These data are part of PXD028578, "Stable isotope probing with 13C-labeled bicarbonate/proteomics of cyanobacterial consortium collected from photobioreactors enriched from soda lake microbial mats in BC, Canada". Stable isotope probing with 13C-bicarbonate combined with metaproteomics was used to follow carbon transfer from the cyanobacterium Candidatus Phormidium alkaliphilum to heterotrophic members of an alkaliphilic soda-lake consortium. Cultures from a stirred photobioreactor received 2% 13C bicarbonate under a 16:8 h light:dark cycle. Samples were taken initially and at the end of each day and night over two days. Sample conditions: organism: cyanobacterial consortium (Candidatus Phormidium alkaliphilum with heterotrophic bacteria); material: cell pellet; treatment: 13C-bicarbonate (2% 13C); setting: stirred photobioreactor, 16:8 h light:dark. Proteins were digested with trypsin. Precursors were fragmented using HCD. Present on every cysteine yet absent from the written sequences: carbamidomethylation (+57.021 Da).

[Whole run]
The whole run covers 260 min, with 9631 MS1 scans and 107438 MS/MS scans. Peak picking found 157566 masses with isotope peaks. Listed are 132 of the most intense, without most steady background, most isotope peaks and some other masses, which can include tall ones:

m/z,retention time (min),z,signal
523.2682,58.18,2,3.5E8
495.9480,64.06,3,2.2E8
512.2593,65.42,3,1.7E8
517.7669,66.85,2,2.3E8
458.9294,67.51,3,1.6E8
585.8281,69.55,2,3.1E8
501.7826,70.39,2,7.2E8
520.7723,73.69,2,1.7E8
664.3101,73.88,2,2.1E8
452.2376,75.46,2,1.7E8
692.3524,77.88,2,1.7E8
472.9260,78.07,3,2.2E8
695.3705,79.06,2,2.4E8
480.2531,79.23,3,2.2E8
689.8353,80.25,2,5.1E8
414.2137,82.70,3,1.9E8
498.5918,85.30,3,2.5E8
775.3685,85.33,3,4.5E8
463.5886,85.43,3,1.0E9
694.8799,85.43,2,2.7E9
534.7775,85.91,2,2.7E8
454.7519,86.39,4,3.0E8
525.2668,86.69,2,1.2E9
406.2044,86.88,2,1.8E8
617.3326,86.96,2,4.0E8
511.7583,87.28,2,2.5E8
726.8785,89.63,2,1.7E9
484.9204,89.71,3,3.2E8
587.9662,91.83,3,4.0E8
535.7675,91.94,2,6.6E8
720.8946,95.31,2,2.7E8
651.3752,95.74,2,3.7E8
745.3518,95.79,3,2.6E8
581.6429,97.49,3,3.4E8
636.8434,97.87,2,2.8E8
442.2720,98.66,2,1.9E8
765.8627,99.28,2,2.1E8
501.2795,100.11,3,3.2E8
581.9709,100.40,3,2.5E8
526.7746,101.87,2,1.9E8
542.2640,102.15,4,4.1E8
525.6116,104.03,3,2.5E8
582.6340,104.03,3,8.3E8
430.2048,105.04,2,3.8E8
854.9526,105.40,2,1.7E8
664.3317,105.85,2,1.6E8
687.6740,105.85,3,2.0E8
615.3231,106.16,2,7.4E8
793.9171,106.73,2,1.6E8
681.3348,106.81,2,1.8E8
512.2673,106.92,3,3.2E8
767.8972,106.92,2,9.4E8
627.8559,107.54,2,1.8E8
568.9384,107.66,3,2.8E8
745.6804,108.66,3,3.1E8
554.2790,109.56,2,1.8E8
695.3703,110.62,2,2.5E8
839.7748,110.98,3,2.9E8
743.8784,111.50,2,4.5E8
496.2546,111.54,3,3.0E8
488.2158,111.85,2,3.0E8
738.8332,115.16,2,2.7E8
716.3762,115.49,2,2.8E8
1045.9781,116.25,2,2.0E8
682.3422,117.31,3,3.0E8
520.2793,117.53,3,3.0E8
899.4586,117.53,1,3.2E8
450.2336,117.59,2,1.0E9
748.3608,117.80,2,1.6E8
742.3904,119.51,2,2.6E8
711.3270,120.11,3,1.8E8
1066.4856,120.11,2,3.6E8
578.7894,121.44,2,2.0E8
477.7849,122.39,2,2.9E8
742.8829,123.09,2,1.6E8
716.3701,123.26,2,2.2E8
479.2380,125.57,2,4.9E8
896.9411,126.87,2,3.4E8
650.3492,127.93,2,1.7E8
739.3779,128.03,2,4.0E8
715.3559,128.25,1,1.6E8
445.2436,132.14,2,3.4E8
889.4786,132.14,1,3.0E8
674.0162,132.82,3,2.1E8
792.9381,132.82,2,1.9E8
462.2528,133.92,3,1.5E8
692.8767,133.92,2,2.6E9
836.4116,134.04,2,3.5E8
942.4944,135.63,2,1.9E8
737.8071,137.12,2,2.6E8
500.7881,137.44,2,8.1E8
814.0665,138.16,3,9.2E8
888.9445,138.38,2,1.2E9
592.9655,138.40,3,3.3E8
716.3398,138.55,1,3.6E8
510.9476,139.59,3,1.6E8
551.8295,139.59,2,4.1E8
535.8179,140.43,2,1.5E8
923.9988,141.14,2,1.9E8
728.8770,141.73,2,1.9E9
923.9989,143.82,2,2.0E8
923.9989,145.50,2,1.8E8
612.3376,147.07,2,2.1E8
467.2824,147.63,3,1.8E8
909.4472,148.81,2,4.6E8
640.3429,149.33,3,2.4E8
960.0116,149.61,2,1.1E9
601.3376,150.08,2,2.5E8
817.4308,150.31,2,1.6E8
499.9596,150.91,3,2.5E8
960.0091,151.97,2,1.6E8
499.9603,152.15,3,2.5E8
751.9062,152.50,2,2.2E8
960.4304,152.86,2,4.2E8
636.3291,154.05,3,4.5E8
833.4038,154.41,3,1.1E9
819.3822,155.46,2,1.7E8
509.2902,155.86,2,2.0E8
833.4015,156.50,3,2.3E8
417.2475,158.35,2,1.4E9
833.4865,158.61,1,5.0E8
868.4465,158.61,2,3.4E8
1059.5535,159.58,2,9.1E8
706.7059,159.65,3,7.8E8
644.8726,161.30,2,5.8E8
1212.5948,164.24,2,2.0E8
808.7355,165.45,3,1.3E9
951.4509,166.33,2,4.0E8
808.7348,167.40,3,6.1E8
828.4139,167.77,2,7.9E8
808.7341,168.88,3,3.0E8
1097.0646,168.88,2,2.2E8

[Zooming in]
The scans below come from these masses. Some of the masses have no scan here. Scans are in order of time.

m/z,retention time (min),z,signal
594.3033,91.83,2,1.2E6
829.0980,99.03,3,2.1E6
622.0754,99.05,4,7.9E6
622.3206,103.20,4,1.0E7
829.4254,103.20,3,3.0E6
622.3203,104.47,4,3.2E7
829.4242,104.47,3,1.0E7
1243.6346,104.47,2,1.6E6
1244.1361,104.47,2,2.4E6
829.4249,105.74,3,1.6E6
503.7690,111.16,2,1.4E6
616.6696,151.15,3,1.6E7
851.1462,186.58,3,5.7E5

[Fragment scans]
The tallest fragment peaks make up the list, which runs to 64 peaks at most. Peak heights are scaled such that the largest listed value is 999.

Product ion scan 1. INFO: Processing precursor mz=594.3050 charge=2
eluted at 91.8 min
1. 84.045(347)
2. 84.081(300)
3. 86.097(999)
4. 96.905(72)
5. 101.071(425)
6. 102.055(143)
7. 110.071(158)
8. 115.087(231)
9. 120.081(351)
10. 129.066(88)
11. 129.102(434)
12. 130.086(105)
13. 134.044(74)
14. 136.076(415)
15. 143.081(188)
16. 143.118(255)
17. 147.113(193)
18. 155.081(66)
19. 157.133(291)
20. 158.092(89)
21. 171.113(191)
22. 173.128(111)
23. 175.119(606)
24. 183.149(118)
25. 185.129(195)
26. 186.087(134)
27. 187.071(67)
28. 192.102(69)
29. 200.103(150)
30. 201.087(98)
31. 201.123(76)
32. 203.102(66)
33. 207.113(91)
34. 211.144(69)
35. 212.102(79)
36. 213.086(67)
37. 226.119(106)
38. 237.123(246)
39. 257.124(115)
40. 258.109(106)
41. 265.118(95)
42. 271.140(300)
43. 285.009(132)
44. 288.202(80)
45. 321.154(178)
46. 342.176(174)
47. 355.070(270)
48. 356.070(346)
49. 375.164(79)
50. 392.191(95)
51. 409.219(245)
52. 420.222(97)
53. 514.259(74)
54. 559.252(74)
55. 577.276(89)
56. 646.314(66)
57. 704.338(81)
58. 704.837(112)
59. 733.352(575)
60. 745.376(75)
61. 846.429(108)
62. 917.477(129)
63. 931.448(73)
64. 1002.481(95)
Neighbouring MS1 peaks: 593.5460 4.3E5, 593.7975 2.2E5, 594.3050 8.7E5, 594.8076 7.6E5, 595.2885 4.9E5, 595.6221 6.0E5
Peak labels: y1 147.11 | y3 420.22 | y6 733.35 | y7 846.43 | y8 917.48 | b2 143.08 | b3 271.14 | b4 342.18 | y1-H2O 129.10 | y1-NH3 130.09 | y9-H2O++ 514.26 | a2 115.09 | Q-NH3 immonium 84.05 | K-NH3 immonium 84.08 | L/I immonium 86.10 | Q immonium 101.07
Candidates:
1. AAQALPTDSWK, almost certain

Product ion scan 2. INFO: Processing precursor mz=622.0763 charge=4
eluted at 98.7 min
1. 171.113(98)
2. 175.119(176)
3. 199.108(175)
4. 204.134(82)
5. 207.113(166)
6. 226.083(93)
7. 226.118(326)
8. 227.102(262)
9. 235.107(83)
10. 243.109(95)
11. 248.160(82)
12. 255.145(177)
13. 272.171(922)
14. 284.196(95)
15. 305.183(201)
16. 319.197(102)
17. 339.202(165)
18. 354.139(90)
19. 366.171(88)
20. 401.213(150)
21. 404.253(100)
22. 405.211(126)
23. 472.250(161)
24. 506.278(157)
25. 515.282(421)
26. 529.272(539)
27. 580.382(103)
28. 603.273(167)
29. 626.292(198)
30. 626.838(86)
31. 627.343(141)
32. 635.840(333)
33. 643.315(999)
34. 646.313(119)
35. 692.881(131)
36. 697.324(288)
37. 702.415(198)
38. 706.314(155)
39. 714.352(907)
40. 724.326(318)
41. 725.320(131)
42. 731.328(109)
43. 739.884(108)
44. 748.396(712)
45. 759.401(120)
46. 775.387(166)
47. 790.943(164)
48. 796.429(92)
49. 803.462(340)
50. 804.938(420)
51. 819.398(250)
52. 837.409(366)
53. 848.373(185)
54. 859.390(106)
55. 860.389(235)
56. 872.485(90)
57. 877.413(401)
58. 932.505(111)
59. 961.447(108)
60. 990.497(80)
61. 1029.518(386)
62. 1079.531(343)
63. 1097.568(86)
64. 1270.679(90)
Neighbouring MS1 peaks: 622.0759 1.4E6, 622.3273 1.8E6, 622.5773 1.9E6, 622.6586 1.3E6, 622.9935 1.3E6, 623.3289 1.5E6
Peak labels: y1 175.12 | y2 272.17 | y4 472.25 | y5 529.27 | y6 643.32 | y7 714.35 | y8 877.41 | y9 990.50 | b4 401.21 | b6 603.27 | b7 731.33 | b7++ 366.17 | b8 859.39 | b12 1270.68 | b12++ 635.84 | b14++ 748.40 | b15++ 804.94 | y2-NH3 255.15 | y6-NH3 626.29 | y7-NH3 697.32 | y8-NH3 860.39 | b12-H2O++ 626.84 | b14-NH3++ 739.88 | b15-NH3++ 796.43 | internal GL 171.11 | internal EP-CO 199.11 | internal YA-CO 207.11 | internal PQ 226.12 | internal EP 227.10 | internal YA 235.11 | internal ANG 243.11 | internal LPQ 339.20 | internal QIY 405.21
Candidates:
1. KGQSSDQQGLKLPQIYANGAEPR, almost certain

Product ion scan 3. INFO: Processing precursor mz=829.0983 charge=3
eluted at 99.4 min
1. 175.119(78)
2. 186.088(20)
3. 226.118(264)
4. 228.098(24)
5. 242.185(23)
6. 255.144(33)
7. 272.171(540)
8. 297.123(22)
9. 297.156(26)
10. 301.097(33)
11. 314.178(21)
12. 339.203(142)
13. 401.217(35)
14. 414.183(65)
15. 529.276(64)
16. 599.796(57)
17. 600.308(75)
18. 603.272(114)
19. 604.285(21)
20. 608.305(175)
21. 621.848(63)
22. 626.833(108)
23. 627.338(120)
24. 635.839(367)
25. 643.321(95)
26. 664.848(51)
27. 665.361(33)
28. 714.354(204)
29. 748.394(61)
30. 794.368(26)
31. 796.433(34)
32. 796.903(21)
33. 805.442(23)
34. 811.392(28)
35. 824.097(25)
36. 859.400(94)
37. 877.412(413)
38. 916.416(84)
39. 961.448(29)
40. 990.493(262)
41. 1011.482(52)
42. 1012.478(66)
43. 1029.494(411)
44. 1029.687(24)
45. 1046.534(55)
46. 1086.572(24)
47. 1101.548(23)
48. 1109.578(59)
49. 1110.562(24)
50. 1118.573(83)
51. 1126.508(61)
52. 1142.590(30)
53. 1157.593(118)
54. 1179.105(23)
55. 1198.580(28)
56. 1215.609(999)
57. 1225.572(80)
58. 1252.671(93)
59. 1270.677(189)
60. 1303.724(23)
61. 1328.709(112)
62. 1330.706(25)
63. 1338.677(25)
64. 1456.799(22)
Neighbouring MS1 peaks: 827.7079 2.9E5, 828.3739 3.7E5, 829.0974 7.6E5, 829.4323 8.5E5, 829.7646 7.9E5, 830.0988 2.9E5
The same neutral mass as scan 2, in a different charge state. The peaks in common include that scan's b14++, y1, y2, y5, y6, y7, y8 and y9.
Peak labels: y1 175.12 | y2 272.17 | y5 529.28 | y6 643.32 | y7 714.35 | y8 877.41 | y9 990.49 | y10 1118.57 | y11 1215.61 | y11++ 608.31 | y12 1328.71 | y12++ 664.85 | y13 1456.80 | y20++ 1086.57 | y22++ 1179.11 | b3 314.18 | b4 401.22 | b6 603.27 | b8 859.40 | b9 916.42 | b10 1029.49 | b11 1157.59 | b12 1270.68 | b12++ 635.84 | b14++ 748.39 | y2-NH3 255.14 | y10-NH3 1101.55 | y11-NH3 1198.58 | y11-NH3++ 599.80 | y15-NH3++ 805.44 | b3-NH3 297.16 | b10-H2O 1011.48 | b10-NH3 1012.48 | b12-H2O 1252.67 | b12-H2O++ 626.83 | b12-NH3++ 627.34 | b15-NH3++ 796.43 | internal GQ 186.09 | internal PQ 226.12 | internal LK 242.19 | internal LPQ 339.20
Candidates:
1. KGQSSDQQGLKLPQIYANGAEPR, almost certain

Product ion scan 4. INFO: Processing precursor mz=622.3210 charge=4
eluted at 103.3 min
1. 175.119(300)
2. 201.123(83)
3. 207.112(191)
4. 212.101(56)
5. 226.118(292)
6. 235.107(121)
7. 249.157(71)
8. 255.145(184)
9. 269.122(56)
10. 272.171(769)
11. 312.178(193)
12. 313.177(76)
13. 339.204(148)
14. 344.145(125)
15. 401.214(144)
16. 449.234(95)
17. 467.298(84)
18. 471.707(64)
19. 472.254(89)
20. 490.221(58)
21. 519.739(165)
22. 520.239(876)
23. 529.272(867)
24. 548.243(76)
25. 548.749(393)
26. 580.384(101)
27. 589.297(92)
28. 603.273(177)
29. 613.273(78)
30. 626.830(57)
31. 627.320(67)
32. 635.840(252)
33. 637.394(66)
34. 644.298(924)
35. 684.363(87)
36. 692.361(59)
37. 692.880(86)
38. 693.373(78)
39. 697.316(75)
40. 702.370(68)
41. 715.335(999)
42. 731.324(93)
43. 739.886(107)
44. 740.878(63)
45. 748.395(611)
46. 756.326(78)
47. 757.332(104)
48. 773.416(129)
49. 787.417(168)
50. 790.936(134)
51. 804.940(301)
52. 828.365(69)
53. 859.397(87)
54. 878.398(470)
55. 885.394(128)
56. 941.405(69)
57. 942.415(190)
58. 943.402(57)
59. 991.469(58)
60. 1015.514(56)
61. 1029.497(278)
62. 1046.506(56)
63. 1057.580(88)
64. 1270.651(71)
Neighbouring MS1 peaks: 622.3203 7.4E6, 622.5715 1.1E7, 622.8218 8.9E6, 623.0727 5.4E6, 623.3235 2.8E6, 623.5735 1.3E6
Relative to scan 2, the neutral mass is about 0.98 Da heavier. Recurring here: that scan's b8, b12++, b14++, b15++, y1, y2, y4 and y5. Moved by the same mass: that scan's y6 to 644.30, y7 to 715.34, y8 to 878.40.
Peak labels: y1 175.12 | y2 272.17 | y4 472.25 | y5 529.27 | y6 644.30 | y7 715.34 | y8 878.40 | b4 401.21 | b6 603.27 | b7 731.32 | b8 859.40 | b10 1029.50 | b12++ 635.84 | b13++ 684.36 | b14++ 748.40 | b15++ 804.94 | y2-NH3 255.15 | y7-H2O 697.32 | b12-H2O++ 626.83 | b12-NH3++ 627.32 | b14-NH3++ 739.89 | internal YA-CO 207.11 | internal PQ 226.12 | internal YA 235.11 | internal LPQ 339.20 | internal KLPQ 467.30
Candidates:
1. KGQSSDQQGLKLPQIYAN[Deamidated]GAEPR, almost certain

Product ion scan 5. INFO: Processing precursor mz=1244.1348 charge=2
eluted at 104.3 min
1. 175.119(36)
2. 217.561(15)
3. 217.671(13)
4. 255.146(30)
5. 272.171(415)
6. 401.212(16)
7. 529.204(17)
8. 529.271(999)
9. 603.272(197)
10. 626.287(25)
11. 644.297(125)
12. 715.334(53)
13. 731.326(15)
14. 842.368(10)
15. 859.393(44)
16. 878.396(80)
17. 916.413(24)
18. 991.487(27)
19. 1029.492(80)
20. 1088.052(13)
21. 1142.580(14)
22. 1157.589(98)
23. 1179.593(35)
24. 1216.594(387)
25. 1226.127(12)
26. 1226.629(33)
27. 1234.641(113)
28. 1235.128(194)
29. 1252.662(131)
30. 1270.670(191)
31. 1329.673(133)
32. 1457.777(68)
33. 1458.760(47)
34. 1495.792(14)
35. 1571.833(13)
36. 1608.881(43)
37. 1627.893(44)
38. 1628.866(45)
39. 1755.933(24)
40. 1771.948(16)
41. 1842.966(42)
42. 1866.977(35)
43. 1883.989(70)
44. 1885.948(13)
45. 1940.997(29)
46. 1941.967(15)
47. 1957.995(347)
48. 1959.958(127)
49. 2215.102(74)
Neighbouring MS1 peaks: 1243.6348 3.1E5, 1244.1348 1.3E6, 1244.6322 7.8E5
Peak labels: y1 175.12 | y2 272.17 | y5 529.27 | y6 644.30 | y7 715.33 | y8 878.40 | y9 991.49 | y11 1216.59 | y12 1329.67 | y13 1457.78 | y15 1627.89 | y16 1755.93 | y17 1883.99 | y22++ 1179.59 | b4 401.21 | b6 603.27 | b7 731.33 | b8 859.39 | b9 916.41 | b10 1029.49 | b11 1157.59 | b12 1270.67 | b14 1495.79 | b15 1608.88 | b16 1771.95 | b17 1842.97 | b18 1958.00 | b21 2215.10 | y2-NH3 255.15 | y6-H2O 626.29 | y17-NH3 1866.98 | b8-NH3 842.37 | b12-H2O 1252.66 | p-H2O++ 1234.64 | p-NH3++ 1235.13
Candidates:
1. KGQSSDQQGLKLPQIYAN[Deamidated]GAEPR picked at isotope +1, highly likely

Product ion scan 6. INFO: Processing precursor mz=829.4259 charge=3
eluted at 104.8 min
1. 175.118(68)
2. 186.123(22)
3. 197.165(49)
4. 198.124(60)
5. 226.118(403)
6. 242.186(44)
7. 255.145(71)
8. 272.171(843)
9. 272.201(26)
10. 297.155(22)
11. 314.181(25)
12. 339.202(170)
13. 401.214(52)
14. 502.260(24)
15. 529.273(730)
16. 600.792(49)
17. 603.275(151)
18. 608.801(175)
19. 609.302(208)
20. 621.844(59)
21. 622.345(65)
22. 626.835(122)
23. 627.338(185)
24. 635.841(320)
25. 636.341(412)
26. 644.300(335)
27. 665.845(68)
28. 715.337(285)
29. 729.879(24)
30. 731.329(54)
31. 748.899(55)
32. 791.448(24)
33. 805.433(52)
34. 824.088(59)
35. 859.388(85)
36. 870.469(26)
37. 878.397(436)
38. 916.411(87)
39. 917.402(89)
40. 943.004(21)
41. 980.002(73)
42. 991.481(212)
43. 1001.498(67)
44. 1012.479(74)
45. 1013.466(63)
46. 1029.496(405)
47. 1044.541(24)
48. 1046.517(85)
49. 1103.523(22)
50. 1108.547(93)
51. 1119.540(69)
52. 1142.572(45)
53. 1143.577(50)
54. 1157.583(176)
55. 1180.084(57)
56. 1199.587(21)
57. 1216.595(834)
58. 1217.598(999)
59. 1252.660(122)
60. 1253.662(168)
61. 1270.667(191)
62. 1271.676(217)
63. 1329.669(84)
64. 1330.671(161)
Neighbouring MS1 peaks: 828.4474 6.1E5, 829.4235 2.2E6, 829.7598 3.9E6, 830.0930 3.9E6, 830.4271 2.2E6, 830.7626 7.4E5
The same neutral mass as scan 4, at another charge, but 2 min later. Recurring here: scan 4's b10, b12++, y1, y2, y5, y6, y7 and y8.
Peak labels: y1 175.12 | y2 272.17 | y5 529.27 | y6 644.30 | y7 715.34 | y8 878.40 | y9 991.48 | y10 1119.54 | y11 1216.60 | y11++ 608.80 | y12 1329.67 | b2 186.12 | b3 314.18 | b4 401.21 | b6 603.28 | b7 731.33 | b8 859.39 | b9 916.41 | b10 1029.50 | b11 1157.58 | b12 1270.67 | b12++ 635.84 | y2-NH3 255.15 | y15-H2O++ 805.43 | y21-NH3++ 1142.57 | b3-NH3 297.16 | b12-H2O 1252.66 | b12-H2O++ 626.84 | a10 1001.50 | internal PQ-CO 198.12 | internal PQ 226.12 | internal LK 242.19 | internal LPQ 339.20 | y11++ M+1 609.30 | b12-H2O++ M+1 627.34 | b12++ M+1 636.34 | y11 M+1 1217.60 | b12-H2O M+1 1253.66 | b12 M+1 1271.68
Candidates:
1. KGQSSDQQGLKLPQIYAN[Deamidated]GAEPR, almost certain

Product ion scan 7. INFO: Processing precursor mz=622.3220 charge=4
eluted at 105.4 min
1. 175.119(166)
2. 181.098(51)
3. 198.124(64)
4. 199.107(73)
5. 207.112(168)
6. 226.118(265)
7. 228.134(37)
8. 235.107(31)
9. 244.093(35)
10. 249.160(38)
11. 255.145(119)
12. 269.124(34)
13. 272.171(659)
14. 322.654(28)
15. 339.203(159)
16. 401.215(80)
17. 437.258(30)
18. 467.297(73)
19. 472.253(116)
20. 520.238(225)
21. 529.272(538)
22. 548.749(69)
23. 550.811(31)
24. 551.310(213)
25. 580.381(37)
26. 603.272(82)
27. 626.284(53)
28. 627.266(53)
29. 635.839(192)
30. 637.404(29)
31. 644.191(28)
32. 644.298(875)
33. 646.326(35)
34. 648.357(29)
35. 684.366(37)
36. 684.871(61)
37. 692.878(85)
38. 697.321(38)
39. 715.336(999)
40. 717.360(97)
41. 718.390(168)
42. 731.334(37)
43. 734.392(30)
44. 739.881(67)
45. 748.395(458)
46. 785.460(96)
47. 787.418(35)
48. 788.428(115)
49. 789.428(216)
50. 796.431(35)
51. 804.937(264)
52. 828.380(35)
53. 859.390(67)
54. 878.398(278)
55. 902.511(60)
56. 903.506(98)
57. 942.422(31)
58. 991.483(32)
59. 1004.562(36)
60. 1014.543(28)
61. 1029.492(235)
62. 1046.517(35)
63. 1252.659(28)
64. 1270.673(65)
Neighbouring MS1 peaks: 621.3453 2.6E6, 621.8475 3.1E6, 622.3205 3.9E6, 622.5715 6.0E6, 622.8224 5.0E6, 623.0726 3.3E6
The same neutral mass as scan 6, at another charge. Shared peaks include scan 6's b12++, y1, y2, y5, y6, y7, y8 and y9.
Peak labels: y1 175.12 | y2 272.17 | y4 472.25 | y5 529.27 | y6 644.30 | y6++ 322.65 | y7 715.34 | y8 878.40 | y9 991.48 | b4 401.22 | b6 603.27 | b7 731.33 | b8 859.39 | b10 1029.49 | b12 1270.67 | b12++ 635.84 | b13++ 684.37 | b14++ 748.40 | b15++ 804.94 | y2-NH3 255.15 | y6-H2O 626.28 | y6-NH3 627.27 | y7-H2O 697.32 | b12-H2O 1252.66 | b14-NH3++ 739.88 | b15-NH3++ 796.43 | internal PQ-CO 198.12 | internal YA-CO 207.11 | internal PQ 226.12 | internal YA 235.11 | internal DQ 244.09 | internal LPQ 339.20 | internal KLPQ 467.30 | b13++ M+1 684.87
Candidates:
1. KGQSSDQQGLKLPQIYAN[Deamidated]GAEPR, almost certain

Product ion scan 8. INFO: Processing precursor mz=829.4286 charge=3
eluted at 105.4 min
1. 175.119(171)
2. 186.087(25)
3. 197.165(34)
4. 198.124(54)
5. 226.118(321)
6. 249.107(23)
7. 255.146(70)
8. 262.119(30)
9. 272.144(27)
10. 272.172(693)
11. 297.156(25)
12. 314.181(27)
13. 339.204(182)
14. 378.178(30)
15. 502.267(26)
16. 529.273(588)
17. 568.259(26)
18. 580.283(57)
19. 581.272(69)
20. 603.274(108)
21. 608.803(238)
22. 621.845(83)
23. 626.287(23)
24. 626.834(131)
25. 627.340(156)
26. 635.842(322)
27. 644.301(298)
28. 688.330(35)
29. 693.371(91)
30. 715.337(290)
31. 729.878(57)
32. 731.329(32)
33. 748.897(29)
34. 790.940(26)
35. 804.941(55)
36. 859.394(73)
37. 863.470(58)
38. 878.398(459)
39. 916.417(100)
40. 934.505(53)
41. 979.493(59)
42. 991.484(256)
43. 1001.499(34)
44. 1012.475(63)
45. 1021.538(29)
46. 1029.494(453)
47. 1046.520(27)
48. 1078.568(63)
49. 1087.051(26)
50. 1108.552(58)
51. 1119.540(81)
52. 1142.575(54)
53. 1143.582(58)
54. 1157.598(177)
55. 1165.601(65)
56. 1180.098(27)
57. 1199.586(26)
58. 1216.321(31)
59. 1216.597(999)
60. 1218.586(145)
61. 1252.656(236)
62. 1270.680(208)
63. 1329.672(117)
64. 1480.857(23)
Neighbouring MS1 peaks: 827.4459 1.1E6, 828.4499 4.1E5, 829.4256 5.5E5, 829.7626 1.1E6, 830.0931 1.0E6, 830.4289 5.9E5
The same neutral mass as scan 7, in a different charge state and at about the same time. Recurring here: scan 7's b15++, y1, y2, y5, y6, y7, y8 and y9.
Peak labels: y1 175.12 | y2 272.17 | y5 529.27 | y6 644.30 | y7 715.34 | y8 878.40 | y9 991.48 | y10 1119.54 | y11 1216.60 | y11++ 608.80 | y12 1329.67 | y20++ 1087.05 | b3 314.18 | b6 603.27 | b7 731.33 | b8 859.39 | b9 916.42 | b10 1029.49 | b11 1157.60 | b12 1270.68 | b12++ 635.84 | b15++ 804.94 | b18++ 979.49 | y2-NH3 255.15 | y6-H2O 626.29 | y11-NH3 1199.59 | y21-NH3++ 1142.58 | b3-NH3 297.16 | b10-NH3 1012.48 | b12-H2O 1252.66 | b12-H2O++ 626.83 | a10 1001.50 | internal GQ 186.09 | internal PQ-CO 198.12 | internal PQ 226.12 | internal LPQ 339.20 | internal PQIY 502.27 | internal PQIYAN[Deamidated] 688.33 | b12-H2O++ M+1 627.34
Candidates:
1. KGQSSDQQGLKLPQIYAN[Deamidated]GAEPR, almost certain

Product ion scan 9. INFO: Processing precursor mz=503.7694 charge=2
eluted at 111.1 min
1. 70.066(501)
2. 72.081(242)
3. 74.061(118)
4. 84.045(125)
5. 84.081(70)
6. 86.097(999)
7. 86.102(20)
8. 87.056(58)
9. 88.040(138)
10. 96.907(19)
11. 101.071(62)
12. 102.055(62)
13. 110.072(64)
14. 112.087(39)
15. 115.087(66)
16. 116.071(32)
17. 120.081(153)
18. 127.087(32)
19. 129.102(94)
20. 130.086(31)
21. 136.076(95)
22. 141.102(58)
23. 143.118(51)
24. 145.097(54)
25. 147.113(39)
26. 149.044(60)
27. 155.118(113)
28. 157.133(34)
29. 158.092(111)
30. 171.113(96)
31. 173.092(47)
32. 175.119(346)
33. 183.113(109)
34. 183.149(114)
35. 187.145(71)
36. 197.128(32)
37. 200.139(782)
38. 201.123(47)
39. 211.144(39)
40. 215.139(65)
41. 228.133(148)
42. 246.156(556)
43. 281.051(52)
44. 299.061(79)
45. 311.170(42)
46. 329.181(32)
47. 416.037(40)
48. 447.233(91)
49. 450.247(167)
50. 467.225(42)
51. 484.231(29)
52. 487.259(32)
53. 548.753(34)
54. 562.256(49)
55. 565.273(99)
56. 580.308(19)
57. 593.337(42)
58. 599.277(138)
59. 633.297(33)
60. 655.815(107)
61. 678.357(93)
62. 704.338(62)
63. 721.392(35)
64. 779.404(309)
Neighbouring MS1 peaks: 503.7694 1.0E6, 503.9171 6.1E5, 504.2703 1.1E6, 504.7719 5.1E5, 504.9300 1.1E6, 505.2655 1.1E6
Peak labels: y1 175.12 | y3 450.25 | y4 565.27 | y5 678.36 | y6 779.40 | b2 228.13 | b3 329.18 | y1-NH3 158.09 | b3-H2O 311.17 | a1 87.06 | a2 200.14 | internal IT-CO 187.15 | internal IT-H2O 197.13 | internal IT 215.14 | T immonium 74.06 | Q-NH3 immonium 84.05 | L/I immonium 86.10 | D immonium 88.04 | Q immonium 101.07 | R-NH3 immonium 112.09 | F immonium 120.08
Candidates:
1. NITLDFQR, almost certain

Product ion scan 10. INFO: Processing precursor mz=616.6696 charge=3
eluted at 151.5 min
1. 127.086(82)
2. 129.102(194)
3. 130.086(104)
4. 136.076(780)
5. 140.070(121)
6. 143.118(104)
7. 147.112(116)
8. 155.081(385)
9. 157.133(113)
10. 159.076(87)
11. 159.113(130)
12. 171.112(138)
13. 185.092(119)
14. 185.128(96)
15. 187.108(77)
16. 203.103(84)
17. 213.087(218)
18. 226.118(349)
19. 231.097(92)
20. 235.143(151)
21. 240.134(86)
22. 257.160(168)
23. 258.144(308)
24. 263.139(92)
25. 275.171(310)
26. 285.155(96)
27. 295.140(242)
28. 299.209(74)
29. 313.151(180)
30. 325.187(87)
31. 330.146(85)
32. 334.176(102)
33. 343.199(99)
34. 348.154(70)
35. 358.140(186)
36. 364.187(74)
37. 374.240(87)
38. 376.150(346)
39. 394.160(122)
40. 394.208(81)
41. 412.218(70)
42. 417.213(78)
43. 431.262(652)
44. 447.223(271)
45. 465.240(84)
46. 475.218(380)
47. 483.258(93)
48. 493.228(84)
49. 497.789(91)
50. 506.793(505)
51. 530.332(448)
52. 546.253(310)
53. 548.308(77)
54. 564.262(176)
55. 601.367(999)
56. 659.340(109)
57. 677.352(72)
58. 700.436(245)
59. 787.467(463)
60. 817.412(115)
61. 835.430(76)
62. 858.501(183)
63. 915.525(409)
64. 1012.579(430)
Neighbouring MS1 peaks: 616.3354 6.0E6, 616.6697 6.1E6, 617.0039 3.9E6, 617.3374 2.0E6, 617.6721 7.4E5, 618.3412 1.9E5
Peak labels: no ion series assigned
Candidates: no reliable match
Some peaks fit a peptide that may have been co-isolated: ETYVALGTPGASVAVGVQK, 3+, precursor 616.33. Ions: y1 147.11 | b2 231.10 | y2 275.17 | y3 374.24 | b3 394.16 | y4 431.26 | b4 493.23 | y5 530.33 | y6 601.37 | b6 677.35 | y7 700.44 | y8 787.47 | y9 858.50 | y10 915.53 | y11 1012.58

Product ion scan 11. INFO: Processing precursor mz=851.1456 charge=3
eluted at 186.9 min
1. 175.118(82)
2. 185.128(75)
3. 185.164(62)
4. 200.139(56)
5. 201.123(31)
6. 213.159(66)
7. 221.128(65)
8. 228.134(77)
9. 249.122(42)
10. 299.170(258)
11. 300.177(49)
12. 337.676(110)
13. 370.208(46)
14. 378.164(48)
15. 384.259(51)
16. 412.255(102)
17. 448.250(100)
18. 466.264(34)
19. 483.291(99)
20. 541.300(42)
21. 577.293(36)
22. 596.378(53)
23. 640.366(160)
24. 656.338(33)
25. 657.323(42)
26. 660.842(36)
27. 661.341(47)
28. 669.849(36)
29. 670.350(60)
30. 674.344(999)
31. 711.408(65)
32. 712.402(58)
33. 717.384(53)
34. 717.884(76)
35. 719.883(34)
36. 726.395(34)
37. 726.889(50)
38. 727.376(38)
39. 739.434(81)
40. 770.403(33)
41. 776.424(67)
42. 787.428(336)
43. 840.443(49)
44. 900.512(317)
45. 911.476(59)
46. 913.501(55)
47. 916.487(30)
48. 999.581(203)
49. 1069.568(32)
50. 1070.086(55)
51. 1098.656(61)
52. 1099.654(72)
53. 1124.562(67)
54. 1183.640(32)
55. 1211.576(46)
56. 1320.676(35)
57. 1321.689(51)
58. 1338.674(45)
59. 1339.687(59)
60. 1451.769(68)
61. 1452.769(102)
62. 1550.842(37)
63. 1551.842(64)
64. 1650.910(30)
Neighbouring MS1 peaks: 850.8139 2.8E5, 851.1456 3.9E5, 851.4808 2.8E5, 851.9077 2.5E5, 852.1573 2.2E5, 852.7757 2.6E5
Peak labels: y1 175.12 | y4 448.25 | y5 577.29 | y6 674.34 | y6++ 337.68 | y7 787.43 | y8 900.51 | y9 999.58 | y10 1098.66 | b2 185.13 | b3 299.17 | b4 412.26 | b5 483.29 | b6 596.38 | b7 711.41 | b8 840.44 | b9 911.48 | b13 1338.67 | b13++ 669.85 | b14 1451.77 | b14++ 726.40 | b15 1550.84 | y6-H2O 656.34 | y6-NH3 657.32 | y7-NH3 770.40 | b5-NH3 466.26 | b13-H2O 1320.68 | b13-H2O++ 660.84 | b14-H2O++ 717.38 | a4 384.26 | internal LV-CO 185.16 | internal IN-CO 200.14 | internal SL 201.12 | internal LV 213.16 | internal IN 228.13 | internal PKDSL 541.30 | internal PKDSLV 640.37 | b13-H2O++ M+1 661.34 | b13++ M+1 670.35 | b14-H2O++ M+1 717.88 | y10 M+1 1099.65 | b13-H2O M+1 1321.69 | b13 M+1 1339.69 | b14 M+1 1452.77 | b15 M+1 1551.84
Candidates:
1. AINIALDEAPKDSLVVILPESVSR picked at isotope +2, almost certain

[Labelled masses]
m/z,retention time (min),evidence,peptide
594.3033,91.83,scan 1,AAQALPTDSWK
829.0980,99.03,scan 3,KGQSSDQQGLKLPQIYANGAEPR
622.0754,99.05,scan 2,KGQSSDQQGLKLPQIYANGAEPR
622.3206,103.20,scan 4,KGQSSDQQGLKLPQIYAN[Deamidated]GAEPR
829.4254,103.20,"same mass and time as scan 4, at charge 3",KGQSSDQQGLKLPQIYAN[Deamidated]GAEPR
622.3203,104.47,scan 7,KGQSSDQQGLKLPQIYAN[Deamidated]GAEPR
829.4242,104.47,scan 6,KGQSSDQQGLKLPQIYAN[Deamidated]GAEPR
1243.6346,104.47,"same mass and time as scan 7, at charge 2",KGQSSDQQGLKLPQIYAN[Deamidated]GAEPR
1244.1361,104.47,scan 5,KGQSSDQQGLKLPQIYAN[Deamidated]GAEPR picked at isotope +1
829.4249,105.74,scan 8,KGQSSDQQGLKLPQIYAN[Deamidated]GAEPR
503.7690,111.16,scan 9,NITLDFQR
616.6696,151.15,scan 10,unlabelled
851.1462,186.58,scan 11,AINIALDEAPKDSLVVILPESVSR picked at isotope +2